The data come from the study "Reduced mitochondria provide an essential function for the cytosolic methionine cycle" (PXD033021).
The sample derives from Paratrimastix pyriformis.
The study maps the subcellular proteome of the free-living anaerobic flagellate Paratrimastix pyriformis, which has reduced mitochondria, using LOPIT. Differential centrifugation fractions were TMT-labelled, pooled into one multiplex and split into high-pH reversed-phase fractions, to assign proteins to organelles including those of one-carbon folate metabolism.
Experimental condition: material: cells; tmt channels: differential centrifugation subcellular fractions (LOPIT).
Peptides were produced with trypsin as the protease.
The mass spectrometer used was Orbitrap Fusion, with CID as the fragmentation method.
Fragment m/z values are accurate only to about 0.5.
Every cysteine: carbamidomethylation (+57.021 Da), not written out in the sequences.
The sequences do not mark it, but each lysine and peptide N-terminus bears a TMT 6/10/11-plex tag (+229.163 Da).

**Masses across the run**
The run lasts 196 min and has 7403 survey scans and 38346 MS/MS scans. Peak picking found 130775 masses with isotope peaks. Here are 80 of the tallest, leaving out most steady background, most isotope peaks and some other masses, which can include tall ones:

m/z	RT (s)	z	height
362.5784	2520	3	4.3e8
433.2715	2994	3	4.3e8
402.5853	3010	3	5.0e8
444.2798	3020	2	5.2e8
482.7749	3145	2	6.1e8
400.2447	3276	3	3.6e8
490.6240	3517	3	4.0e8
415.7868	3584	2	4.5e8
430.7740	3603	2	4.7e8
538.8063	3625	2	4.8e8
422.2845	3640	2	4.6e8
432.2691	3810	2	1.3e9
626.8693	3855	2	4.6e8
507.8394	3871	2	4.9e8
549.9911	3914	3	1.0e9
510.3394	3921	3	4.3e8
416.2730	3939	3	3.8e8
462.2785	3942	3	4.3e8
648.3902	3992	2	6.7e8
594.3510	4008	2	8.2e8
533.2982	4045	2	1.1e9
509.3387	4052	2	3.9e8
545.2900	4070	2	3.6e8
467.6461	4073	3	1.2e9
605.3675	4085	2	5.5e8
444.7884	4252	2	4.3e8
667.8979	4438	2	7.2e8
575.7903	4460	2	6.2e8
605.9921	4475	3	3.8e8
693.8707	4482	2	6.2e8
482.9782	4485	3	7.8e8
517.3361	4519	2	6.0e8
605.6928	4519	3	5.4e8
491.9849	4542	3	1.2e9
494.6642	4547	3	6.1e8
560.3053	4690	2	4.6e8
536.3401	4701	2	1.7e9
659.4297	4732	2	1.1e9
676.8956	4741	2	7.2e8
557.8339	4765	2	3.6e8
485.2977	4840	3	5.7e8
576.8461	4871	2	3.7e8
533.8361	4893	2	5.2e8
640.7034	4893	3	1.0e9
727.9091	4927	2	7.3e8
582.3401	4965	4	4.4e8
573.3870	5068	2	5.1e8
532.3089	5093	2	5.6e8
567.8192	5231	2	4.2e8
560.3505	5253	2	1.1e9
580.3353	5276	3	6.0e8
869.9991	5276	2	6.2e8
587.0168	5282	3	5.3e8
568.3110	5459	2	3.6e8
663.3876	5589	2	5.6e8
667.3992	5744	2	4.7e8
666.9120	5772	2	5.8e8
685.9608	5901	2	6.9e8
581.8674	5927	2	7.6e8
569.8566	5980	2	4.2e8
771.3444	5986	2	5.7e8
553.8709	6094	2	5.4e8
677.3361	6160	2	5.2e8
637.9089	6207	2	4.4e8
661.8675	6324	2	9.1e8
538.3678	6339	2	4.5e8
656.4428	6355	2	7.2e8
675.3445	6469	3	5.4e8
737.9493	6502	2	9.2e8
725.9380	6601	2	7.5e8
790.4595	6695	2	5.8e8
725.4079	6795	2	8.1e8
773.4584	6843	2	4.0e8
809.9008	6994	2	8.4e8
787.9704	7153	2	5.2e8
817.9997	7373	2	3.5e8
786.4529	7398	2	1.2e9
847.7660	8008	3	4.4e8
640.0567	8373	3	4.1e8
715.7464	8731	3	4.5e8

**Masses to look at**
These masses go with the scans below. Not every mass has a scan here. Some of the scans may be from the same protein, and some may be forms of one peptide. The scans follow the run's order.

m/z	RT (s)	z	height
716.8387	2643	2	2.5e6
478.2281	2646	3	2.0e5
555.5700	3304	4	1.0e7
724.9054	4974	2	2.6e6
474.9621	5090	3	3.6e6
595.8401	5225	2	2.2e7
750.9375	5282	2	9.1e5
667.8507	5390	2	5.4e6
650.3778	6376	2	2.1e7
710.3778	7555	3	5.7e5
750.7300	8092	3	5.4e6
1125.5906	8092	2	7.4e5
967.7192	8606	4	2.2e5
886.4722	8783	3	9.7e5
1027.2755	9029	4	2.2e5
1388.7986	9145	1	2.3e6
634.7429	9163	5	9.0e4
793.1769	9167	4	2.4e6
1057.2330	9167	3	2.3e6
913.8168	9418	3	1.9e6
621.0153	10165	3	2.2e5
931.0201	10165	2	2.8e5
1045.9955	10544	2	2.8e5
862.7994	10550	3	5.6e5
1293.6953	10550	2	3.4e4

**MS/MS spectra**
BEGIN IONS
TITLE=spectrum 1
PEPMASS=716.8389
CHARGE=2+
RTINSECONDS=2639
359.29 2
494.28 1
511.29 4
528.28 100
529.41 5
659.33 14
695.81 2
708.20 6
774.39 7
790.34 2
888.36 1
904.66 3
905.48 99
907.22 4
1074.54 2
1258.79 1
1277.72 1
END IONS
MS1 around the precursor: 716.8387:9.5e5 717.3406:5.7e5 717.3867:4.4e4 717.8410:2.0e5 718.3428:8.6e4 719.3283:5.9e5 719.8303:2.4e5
Annotation: y4+ at 528.28, b6+ at 905.48, b4+ at 659.33, y6+ at 774.39, y4+ iso1 at 529.41, y4-NH3+ at 511.29, b1+ at 359.29, b5+ at 790.34, y9+ at 1074.54, b6-NH3+ at 888.36
Match: EANDMDPQQR
Conf.: secure

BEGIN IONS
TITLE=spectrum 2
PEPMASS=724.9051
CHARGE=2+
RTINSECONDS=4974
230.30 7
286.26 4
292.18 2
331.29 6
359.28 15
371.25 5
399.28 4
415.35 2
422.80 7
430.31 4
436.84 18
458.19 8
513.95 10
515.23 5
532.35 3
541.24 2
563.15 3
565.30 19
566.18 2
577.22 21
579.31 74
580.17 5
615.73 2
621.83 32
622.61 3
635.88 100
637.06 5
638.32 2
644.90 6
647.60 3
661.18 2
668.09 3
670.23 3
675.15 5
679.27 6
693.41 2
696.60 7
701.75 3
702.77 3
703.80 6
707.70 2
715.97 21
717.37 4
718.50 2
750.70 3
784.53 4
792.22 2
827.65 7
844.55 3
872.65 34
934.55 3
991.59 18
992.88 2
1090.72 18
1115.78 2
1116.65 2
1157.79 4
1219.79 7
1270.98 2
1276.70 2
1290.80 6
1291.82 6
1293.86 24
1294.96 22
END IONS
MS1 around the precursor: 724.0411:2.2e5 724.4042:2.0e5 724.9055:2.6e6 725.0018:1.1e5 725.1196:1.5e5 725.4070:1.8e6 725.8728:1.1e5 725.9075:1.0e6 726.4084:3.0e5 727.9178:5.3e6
Annotation: b8++ at 635.88, b7++ at 579.31, b4+ at 872.65, y5+ at 577.22, p-H2O++ at 715.97, y7+ at 991.59, y8+ at 1090.72, b4++ at 436.84, b1+ at 359.28, b6++ at 513.95, b2+ at 458.19, a1+ at 331.29, b3+ at 515.23, b7+ at 1157.79, a2+ at 430.31, y6+ at 934.55, y2+ at 292.18, b8+ at 1270.98
Match: EVGKPGMIC
Conf.: secure

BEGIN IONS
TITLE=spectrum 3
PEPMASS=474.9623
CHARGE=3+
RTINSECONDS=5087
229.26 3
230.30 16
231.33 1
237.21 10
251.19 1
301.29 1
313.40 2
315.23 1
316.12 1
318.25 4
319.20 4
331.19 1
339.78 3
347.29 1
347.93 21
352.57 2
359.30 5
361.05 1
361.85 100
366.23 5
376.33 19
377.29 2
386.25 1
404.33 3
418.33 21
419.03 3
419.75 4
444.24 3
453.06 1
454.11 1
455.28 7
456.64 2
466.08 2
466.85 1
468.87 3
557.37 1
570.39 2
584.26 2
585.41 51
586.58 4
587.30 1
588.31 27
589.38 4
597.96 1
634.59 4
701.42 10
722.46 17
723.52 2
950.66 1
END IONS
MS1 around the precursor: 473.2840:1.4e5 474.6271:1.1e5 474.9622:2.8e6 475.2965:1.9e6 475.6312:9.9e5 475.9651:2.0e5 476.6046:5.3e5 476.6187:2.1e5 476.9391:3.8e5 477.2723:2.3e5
Annotation: b4++ at 361.85, b3+ at 585.41, y3+ at 588.31, b5++ at 418.33, y1+ at 376.33, b4+ at 722.46, y2++ at 237.21, y4+ at 701.42, b3+ iso1 at 586.58, y3+ iso1 at 589.38, y5++ at 419.75, a2+ at 444.24, b4+ iso1 at 723.52, y1+ iso1 at 377.29
Match: ELLHIDPK
Conf.: secure

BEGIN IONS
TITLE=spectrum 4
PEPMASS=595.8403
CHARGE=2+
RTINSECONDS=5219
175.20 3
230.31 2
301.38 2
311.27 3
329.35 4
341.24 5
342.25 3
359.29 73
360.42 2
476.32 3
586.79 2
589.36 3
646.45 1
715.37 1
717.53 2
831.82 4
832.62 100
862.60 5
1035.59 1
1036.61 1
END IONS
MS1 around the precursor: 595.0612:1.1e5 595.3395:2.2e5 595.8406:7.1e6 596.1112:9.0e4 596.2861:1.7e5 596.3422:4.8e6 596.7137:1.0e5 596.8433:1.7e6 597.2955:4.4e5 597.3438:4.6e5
Annotation: b6+ at 832.62, y3+ at 359.29, y8+ at 862.60, y3-H2O+ at 341.24, b1+ at 329.35, b3+ at 589.36, b2+ at 476.32, y1+ at 175.20, b5+ at 717.53, a1+ at 301.38, y3+ iso1 at 360.42, b4+ at 646.45
Match: VFLGADPSR
Conf.: secure

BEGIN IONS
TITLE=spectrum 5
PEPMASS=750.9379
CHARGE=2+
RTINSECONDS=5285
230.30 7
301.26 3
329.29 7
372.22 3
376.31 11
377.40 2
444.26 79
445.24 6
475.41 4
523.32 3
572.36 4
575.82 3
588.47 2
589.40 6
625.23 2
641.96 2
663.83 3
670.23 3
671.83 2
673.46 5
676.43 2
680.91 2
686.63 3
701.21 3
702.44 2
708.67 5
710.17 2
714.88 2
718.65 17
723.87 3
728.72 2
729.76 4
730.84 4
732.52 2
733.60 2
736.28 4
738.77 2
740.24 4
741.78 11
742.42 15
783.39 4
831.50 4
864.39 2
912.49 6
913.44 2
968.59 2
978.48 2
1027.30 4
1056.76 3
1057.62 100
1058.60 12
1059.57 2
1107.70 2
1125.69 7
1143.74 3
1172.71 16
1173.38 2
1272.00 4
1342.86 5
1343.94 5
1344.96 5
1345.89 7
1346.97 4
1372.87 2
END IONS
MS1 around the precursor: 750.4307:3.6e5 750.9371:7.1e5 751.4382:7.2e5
Annotation: nothing assigned
Match: no reliable match

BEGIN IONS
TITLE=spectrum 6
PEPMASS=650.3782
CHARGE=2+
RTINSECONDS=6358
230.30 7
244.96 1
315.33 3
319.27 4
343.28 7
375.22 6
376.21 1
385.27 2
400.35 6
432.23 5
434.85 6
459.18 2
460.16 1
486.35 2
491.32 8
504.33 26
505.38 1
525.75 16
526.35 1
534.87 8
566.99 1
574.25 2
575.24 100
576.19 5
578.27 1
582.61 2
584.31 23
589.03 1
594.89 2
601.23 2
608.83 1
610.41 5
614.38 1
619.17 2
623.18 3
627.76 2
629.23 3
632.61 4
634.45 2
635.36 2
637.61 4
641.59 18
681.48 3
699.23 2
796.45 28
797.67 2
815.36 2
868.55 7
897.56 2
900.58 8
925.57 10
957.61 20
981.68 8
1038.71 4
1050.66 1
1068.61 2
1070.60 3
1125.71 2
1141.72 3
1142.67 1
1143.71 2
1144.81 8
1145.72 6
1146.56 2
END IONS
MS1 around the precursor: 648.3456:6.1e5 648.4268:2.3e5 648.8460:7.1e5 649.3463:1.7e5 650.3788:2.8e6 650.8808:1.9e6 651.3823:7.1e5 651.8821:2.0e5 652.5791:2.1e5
Annotation: b6+ at 796.45, y4+ at 504.33, y9+ at 957.61, p-H2O++ at 641.59, b7+ at 925.57, y8+ at 900.58, b1+ at 343.28, b2+ at 400.35, y3+ at 375.22, b4+ at 610.41, b8+ at 1038.71, a1+ at 315.33, b5+ at 681.48, b9+ at 1125.71, y3+ iso1 at 376.21, y4+ iso1 at 505.38
Match: LGPLADELSR
Conf.: secure

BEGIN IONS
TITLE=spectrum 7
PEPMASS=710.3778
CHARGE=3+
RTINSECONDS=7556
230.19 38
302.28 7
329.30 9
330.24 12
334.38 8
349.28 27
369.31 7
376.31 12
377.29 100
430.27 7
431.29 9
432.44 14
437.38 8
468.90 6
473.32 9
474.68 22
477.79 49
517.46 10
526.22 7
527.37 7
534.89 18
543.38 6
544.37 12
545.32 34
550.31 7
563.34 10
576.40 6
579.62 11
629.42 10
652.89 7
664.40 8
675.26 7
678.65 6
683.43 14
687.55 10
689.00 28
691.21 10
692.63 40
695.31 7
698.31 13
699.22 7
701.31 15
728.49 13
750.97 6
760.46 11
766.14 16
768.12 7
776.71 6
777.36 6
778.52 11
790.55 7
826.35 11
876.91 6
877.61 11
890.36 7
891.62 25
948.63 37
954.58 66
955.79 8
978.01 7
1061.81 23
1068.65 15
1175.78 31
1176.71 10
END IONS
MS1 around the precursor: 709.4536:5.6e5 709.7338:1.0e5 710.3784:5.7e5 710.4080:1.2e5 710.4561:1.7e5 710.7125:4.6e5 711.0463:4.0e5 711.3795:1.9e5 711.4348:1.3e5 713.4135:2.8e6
Annotation: b1+ at 377.29, y8+ at 954.58, y8++ at 477.79, b10-H2O++ at 692.63, b6+ at 948.63, b2-H2O+ at 545.32, b8+ at 1175.78, a1+ at 349.28, b5+ at 891.62, b7+ at 1061.81, y9++ at 534.89, y9+ at 1068.65, y6+ at 728.49, b4-H2O+ at 760.46, b4+ at 778.52, y5+ at 629.42, b8+ iso1 at 1176.71, b2+ at 563.34, y3+ at 369.31, b15++ at 978.01, y8-H2O++ at 468.90, y15++ at 876.91, b11++ at 750.97
Match: FWQSLGLNPEVM[Oxidation]IGHR
Conf.: secure

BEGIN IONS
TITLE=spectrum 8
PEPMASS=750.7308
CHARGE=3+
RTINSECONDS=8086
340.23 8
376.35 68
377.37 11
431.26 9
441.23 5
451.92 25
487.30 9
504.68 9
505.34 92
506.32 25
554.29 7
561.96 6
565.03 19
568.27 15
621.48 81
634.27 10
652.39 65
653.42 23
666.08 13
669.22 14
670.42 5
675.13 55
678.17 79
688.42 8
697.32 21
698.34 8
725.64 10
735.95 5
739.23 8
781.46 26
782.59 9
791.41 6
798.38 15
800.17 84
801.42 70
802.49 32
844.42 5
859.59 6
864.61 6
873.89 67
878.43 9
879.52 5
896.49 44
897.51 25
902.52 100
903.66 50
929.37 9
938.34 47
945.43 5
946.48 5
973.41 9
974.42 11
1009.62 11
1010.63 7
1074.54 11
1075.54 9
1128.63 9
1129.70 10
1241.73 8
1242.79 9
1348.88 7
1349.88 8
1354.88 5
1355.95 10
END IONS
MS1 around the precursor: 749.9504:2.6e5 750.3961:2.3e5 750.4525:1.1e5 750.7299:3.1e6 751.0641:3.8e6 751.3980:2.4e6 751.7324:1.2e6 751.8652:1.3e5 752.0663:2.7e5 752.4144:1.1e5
Annotation: b6+ at 902.52, y2+ at 505.34, b12++ at 800.17, b9++ at 621.48, b10++ at 678.17, b5+ at 801.42, y1+ at 376.35, b13++ at 873.89, y3+ at 652.39, y9++ at 675.13, b6+ iso1 at 903.66, b14++ at 938.34, y5+ at 896.49, b5+ iso1 at 802.49, y4+ at 781.46, b6++ at 451.92, y2+ iso1 at 506.32, y5+ iso1 at 897.51, y3+ iso1 at 653.42, b8++ at 565.03, y9-H2O++ at 666.08, y1+ iso1 at 377.37, y6+ at 1009.62, y10++ at 725.64, b8+ at 1128.63, y4+ iso1 at 782.59, y2-H2O+ at 487.30, b2+ at 431.26, y5-H2O+ at 878.43, b9+ at 1241.73, b4+ at 688.42, y9+ at 1348.88, y6+ iso1 at 1010.63, y7++ at 561.96, b13-H2O++ at 864.61, b10+ at 1354.88
Match: NSPCITPELLDEFEK
Conf.: secure

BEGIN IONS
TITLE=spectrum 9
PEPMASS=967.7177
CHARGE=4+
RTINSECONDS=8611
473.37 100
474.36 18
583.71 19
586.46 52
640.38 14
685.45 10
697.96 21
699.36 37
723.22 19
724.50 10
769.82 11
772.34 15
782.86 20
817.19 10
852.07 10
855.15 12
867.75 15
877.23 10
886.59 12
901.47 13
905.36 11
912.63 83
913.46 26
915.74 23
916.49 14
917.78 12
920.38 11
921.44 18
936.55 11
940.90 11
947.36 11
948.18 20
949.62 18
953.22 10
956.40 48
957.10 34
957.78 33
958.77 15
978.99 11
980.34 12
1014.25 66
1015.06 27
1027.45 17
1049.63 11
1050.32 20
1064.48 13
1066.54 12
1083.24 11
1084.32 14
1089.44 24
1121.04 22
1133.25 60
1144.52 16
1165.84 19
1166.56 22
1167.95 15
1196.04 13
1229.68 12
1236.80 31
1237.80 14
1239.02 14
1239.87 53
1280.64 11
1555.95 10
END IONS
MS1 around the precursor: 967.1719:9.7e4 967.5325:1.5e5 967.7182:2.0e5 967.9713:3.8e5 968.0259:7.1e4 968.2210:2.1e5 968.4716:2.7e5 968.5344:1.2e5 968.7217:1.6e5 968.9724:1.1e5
Annotation: y2+ at 473.37, b15-H2O++ at 912.63, y16++ at 1014.25, y3+ at 586.46, y15++ at 956.40, b8+ at 1166.56, b4+ at 723.22, b19++ at 1165.84, y2+ iso1 at 474.36, b15++ at 921.44, b17++ at 1027.45, b20++ at 1239.02, b18++ at 1084.32, y17++ at 1049.63, b16++ at 978.99, y4+ at 685.45
Match: FCADPQAM[Oxidation]IDSTSTADPIYFSPSCSTSVLPK
Conf.: probable

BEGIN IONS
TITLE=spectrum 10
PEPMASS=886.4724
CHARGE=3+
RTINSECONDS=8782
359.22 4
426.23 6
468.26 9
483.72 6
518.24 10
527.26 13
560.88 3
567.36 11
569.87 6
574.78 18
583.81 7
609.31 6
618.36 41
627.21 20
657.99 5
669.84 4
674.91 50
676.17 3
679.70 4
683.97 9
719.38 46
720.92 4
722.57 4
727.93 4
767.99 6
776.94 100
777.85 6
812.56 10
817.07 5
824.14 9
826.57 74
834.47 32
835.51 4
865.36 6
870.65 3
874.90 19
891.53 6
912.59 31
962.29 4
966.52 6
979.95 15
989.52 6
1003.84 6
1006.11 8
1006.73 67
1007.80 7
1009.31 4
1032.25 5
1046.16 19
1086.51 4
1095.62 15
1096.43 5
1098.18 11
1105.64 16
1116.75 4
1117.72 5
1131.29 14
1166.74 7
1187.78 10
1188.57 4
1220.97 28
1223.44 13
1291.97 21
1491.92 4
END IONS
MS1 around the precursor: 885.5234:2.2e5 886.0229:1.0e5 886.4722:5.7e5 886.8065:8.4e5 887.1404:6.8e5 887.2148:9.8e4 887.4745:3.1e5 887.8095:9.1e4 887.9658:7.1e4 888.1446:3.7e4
Annotation: b12++ at 776.94, b13++ at 826.57, y11+ at 1006.73, b11++ or y8-H2O+ at 719.38, y9+ at 834.47, b15++ at 912.59, y13+ at 1220.97, y14+ at 1291.97, b18++ at 1046.16, y12+ at 1105.64, b19++ at 1095.62, b20++ at 1131.29, b7++ at 527.26, b22++ at 1223.44, y6+ at 567.36, b21++ at 1187.78, b10++ at 683.97, y5+ at 468.26, b8+ at 1166.74, y11+ iso1 at 1007.80, b3+ at 609.31, b6+ at 966.52, b12-H2O++ at 767.99, y10+ at 891.53, b4+ at 722.57, y9+ iso1 at 835.51, y16+ at 1491.92, b1+ at 359.22
Match: ELHLEDSISLADVDGPGLVALAGH
Conf.: secure

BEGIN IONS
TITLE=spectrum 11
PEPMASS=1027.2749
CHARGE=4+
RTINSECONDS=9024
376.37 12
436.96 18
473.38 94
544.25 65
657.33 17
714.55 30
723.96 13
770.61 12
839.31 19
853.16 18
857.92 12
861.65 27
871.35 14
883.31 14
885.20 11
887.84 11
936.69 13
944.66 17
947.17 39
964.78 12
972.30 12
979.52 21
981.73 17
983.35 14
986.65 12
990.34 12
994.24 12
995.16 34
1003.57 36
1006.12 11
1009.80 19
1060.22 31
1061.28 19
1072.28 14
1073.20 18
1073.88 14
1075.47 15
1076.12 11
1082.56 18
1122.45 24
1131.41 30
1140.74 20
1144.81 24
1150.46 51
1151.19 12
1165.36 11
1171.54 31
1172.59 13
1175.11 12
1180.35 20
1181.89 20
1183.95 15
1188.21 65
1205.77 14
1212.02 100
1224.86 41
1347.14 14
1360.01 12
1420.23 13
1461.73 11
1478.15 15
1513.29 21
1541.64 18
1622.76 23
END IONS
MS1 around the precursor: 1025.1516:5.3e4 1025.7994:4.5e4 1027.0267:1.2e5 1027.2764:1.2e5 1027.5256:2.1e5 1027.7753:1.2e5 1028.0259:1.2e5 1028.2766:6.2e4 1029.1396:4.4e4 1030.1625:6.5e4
Annotation: y2+ at 473.38, y3+ at 544.25, b19++ at 1224.86, b14++ at 947.17, b15++ at 1003.57, y20++ at 1171.54, b16++ at 1060.22, y5+ at 714.55, y6+ at 861.65, b26++ at 1622.76, b4++ at 436.96, b25++ at 1541.64, y4+ at 657.33, b12++ at 883.31, b9++ at 723.96, y15++ at 936.69, y1+ at 376.37, b18++ at 1175.11, y16++ at 994.24
Match: EVGKPGM[Oxidation]ICCASAGLLDDVDQFDAGYFGIAPK via the M+1 peak
Conf.: probable

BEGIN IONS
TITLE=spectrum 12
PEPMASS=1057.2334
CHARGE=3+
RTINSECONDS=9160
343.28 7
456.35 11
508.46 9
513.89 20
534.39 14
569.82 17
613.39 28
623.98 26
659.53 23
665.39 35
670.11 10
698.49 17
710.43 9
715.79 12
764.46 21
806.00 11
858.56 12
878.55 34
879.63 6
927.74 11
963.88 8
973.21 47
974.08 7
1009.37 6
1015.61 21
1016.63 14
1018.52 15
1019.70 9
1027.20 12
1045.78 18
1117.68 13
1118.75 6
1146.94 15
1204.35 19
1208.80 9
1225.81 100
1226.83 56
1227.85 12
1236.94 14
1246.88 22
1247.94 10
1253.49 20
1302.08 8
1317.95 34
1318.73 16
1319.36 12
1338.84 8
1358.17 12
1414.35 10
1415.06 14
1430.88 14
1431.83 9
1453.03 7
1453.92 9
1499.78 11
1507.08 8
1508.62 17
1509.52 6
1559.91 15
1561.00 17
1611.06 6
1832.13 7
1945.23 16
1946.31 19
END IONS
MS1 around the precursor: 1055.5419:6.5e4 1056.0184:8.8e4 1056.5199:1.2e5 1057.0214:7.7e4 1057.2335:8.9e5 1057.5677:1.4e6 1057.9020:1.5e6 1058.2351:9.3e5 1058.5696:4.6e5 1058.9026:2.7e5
Annotation: y9+ at 1225.81, y9+ iso1 at 1226.83, b15++ at 973.21, y4+ at 665.39, y6+ at 878.55, b9+ at 1317.95, y9++ at 613.39, b8++ at 623.98, b9++ at 659.53, b8+ at 1246.88, y5+ at 764.46, y7+ at 1015.61, b20++ at 1253.49, b15+ iso1 at 1946.31, b4+ at 698.49, b11+ iso1 at 1561.00, b15+ at 1945.23, b6+ at 1018.52, b18++ at 1146.94, b11+ at 1559.91, y3+ at 534.39, y7+ iso1 at 1016.63, b10+ at 1430.88, y20++ at 1236.94, b7+ at 1117.68, y17++ at 1027.20, y22++ at 1358.17, b5+ at 858.56, y13++ at 806.00, b2+ at 456.35, b8+ iso1 at 1247.94, y23++ at 1414.35, y10++ at 670.11, y9-NH3+ at 1208.80, y7++ at 508.46, b6+ iso1 at 1019.70, b10+ iso1 at 1431.83, y10+ at 1338.84, y11+ at 1453.03, b1+ at 343.28, b14+ at 1832.13, b7+ iso1 at 1118.75, y13+ at 1611.06, y6+ iso1 at 879.63
Match: LLLECCVEALESANLPIHNVMGTK
Conf.: secure

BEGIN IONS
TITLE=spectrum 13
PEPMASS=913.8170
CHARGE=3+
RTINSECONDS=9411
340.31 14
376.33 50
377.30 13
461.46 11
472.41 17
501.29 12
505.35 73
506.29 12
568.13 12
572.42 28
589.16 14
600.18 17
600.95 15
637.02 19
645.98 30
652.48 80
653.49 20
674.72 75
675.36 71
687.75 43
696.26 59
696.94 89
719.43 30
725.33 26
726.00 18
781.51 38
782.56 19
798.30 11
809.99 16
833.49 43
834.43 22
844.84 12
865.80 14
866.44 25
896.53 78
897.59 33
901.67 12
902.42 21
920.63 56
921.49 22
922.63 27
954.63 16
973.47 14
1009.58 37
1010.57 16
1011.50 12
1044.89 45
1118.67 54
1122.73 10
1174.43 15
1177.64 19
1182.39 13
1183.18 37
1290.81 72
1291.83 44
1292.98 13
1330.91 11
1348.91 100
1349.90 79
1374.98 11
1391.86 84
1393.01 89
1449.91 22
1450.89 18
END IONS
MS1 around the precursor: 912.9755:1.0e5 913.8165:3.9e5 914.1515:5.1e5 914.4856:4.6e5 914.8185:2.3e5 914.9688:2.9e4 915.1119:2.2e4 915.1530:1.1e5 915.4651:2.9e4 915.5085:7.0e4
Relative to scan 8, this peptide measures about 489.26 Da heavier. Shared peaks include scan 8's y1+, y2+, y3+, y4+, y5+, y6+, y9+ and y10++. Shifted by that mass, divided by the ion's charge: scan 8's b2+ to 920.63 (b7+ here), b4+ to 1177.64 (b9+ here), b5+ to 1290.81 (b10+ here), b6+ to 1391.86 (b11+ here), b6++ to 696.26 (b11++ here).
Annotation: y9+ at 1348.91, b11+ iso1 at 1393.01, b11+ at 1391.86, y3+ at 652.48, y9+ iso1 at 1349.90, y5+ at 896.53, y2+ at 505.35, b10+ at 1290.81, b11++ at 696.26, b7+ at 920.63, y1+ at 376.33, b17++ at 1044.89, b10+ iso1 at 1291.83, b6+ at 833.49, y4+ at 781.51, y6+ at 1009.58, y5+ iso1 at 897.59, b10++ at 645.98, b5+ at 719.43, b4+ at 572.42, b15++ at 922.63, y10++ at 725.33, b14++ at 866.44, b6+ iso1 at 834.43, y10+ at 1449.91, b7+ iso1 at 921.49, y3+ iso1 at 653.49, y4+ iso1 at 782.56, b10-H2O++ at 637.02, b9+ at 1177.64, y10+ iso1 at 1450.89, y6+ iso1 at 1010.57, y1+ iso1 at 377.30, y13-H2O++ at 901.67, y2+ iso1 at 506.29, b3+ at 501.29, y7+ at 1122.73
Match: GTLAFNSPCITPELLDEFEK
Conf.: secure

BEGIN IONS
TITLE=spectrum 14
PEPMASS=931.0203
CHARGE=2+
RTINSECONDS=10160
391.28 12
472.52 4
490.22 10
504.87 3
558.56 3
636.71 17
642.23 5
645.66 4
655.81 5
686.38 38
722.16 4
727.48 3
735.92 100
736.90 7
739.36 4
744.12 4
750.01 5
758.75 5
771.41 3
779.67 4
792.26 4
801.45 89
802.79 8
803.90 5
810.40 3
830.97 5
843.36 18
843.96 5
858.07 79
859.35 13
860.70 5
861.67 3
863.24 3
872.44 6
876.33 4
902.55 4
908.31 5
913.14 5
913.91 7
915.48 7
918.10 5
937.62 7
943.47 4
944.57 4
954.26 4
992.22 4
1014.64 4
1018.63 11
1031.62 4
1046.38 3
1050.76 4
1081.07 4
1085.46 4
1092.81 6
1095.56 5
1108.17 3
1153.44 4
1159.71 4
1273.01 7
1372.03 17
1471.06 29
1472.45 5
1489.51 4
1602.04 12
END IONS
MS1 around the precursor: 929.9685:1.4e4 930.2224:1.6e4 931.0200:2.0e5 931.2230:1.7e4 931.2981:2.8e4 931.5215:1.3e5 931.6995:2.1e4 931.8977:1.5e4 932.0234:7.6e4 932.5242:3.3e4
Annotation: b12+ at 1471.06, b6+ at 843.36, b11+ at 1372.03, y3+ at 391.28, b13+ at 1602.04, y9+ at 1018.63, y4+ at 490.22, b10+ at 1273.01, b8+ at 1031.62, b7+ at 944.57, b8-NH3+ at 1014.64, a4+ at 645.66, b9+ at 1159.71, y4-H2O+ at 472.52, b5-NH3+ at 727.48
Match: QSVEAVTSQLVVMLQ
Conf.: secure

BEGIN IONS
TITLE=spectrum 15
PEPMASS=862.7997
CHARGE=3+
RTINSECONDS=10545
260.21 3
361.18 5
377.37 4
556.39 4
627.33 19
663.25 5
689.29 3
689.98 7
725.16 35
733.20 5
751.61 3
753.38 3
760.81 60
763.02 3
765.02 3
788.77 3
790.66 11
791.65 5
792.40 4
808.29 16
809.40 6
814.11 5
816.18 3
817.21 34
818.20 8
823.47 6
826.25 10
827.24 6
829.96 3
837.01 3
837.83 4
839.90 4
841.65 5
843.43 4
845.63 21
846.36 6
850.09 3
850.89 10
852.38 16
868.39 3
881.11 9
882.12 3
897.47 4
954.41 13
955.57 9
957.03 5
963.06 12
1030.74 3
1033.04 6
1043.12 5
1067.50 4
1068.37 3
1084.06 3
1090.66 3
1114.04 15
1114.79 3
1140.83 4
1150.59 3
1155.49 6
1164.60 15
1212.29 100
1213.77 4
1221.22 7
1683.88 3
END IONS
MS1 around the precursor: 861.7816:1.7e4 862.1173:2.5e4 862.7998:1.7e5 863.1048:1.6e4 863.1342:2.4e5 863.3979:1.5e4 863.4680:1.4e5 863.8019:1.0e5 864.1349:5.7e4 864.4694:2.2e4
Annotation: b15++ at 760.81, b14++ at 725.16, b16++ at 817.21, b17++ at 845.63, b5+ at 627.33, y7-H2O+ or b16-H2O++ at 808.29, b22++ at 1114.04, b23++ at 1164.60, y9+ at 954.41, y17-H2O++ at 850.89, y7+ at 826.25, b18++ at 881.11, y9+ iso1 at 955.57, y7+ iso1 at 827.24, y6+ at 663.25, y3+ at 361.18, y8+ at 897.47, y10+ at 1067.50, b4+ at 556.39, y10+ iso1 at 1068.37, b8+ at 868.39, y2+ at 260.21, a7+ at 753.38, b13++ at 689.29
Match: ALAAAPGSPALDLAALGAYCAATIQ
Conf.: probable

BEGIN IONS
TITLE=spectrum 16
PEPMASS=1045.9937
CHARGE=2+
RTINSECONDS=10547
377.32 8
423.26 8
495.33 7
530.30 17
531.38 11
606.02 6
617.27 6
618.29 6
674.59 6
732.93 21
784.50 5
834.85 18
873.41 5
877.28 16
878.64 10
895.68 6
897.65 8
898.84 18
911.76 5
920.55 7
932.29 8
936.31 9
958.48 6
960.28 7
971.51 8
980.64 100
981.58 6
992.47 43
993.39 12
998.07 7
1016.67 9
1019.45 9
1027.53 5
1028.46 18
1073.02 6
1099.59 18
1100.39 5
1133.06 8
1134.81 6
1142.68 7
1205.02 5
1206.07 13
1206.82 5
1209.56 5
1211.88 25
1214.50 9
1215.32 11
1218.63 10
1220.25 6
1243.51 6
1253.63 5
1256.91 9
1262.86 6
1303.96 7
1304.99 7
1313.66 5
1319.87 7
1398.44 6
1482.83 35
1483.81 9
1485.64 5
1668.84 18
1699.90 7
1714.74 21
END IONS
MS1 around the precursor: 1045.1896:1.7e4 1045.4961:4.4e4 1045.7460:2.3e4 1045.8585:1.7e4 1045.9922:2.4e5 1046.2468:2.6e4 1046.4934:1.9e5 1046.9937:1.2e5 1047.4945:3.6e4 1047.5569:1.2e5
Annotation: b7+ at 992.47, b11+ at 1482.83, y14+ at 1714.74, b12+ at 1668.84, y8+ at 1099.59, b6+ at 877.28, b7+ iso1 at 993.39, b9+ at 1218.63, y9+ at 1214.50, b11+ iso1 at 1483.81, b1+ at 377.32, y3+ at 423.26, b10+ at 1319.87, y10+ at 1313.66, y6+ at 873.41, y8+ iso1 at 1100.39
Match: FPCGSVDPETYWQYL
Conf.: secure

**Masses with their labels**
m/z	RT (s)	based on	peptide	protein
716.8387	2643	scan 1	EANDMDPQQR	Narbonolide/10-deoxymethynolide synthase PikA1 (A0ABQ8U9J5)
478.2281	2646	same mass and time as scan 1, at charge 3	EANDMDPQQR	Narbonolide/10-deoxymethynolide synthase PikA1 (A0ABQ8U9J5)
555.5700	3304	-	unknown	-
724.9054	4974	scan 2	EVGKPGMIC	Narbonolide/10-deoxymethynolide synthase PikA1 (A0ABQ8U9J5)
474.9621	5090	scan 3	ELLHIDPK	Narbonolide/10-deoxymethynolide synthase PikA1 (A0ABQ8U9J5)
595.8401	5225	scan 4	VFLGADPSR	Narbonolide/10-deoxymethynolide synthase PikA1 (A0ABQ8U9J5)
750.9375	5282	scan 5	unknown	-
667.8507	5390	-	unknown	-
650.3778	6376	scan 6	LGPLADELSR	Narbonolide/10-deoxymethynolide synthase PikA1 (A0ABQ8U9J5)
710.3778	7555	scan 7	FWQSLGLNPEVM[Oxidation]IGHR	Narbonolide/10-deoxymethynolide synthase PikA1 (A0ABQ8U9J5)
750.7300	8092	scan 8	NSPCITPELLDEFEK	Narbonolide/10-deoxymethynolide synthase PikA1 (A0ABQ8U9J5)
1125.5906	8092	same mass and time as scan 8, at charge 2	NSPCITPELLDEFEK	Narbonolide/10-deoxymethynolide synthase PikA1 (A0ABQ8U9J5)
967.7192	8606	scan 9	FCADPQAM[Oxidation]IDSTSTADPIYFSPSCSTSVLPK	Narbonolide/10-deoxymethynolide synthase PikA1 (A0ABQ8U9J5)
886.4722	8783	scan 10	ELHLEDSISLADVDGPGLVALAGH	Narbonolide/10-deoxymethynolide synthase PikA1 (A0ABQ8U9J5)
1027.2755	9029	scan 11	EVGKPGM[Oxidation]ICCASAGLLDDVDQFDAGYFGIAPK via the M+1 peak	Narbonolide/10-deoxymethynolide synthase PikA1 (A0ABQ8U9J5)
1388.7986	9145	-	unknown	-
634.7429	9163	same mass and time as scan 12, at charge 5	LLLECCVEALESANLPIHNVMGTK	Narbonolide/10-deoxymethynolide synthase PikA1 (A0ABQ8U9J5)
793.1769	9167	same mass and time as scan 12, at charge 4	LLLECCVEALESANLPIHNVMGTK	Narbonolide/10-deoxymethynolide synthase PikA1 (A0ABQ8U9J5)
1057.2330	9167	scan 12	LLLECCVEALESANLPIHNVMGTK	Narbonolide/10-deoxymethynolide synthase PikA1 (A0ABQ8U9J5)
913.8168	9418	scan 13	GTLAFNSPCITPELLDEFEK	Narbonolide/10-deoxymethynolide synthase PikA1 (A0ABQ8U9J5)
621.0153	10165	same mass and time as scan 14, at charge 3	QSVEAVTSQLVVMLQ	Narbonolide/10-deoxymethynolide synthase PikA1 (A0ABQ8U9J5)
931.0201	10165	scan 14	QSVEAVTSQLVVMLQ	Narbonolide/10-deoxymethynolide synthase PikA1 (A0ABQ8U9J5)
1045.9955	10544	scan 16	FPCGSVDPETYWQYL	Narbonolide/10-deoxymethynolide synthase PikA1 (A0ABQ8U9J5)
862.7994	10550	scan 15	ALAAAPGSPALDLAALGAYCAATIQ	Narbonolide/10-deoxymethynolide synthase PikA1 (A0ABQ8U9J5)
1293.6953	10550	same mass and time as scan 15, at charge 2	ALAAAPGSPALDLAALGAYCAATIQ	Narbonolide/10-deoxymethynolide synthase PikA1 (A0ABQ8U9J5)

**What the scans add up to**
- Scans 1, 2, 3, 4, 6, 7, 8, 9, 10, 11, 12, 13, 14, 15 and 16: 15 peptides of Narbonolide/10-deoxymethynolide synthase PikA1 (PAPYR_8948, A0ABQ8U9J5). These scans cover residues 121-129, 341-365, 391-421, 511-526, 579-602, 622-641, 775-784, 899-921, 1010-1024 and 1048-1113 of its 17079 residues.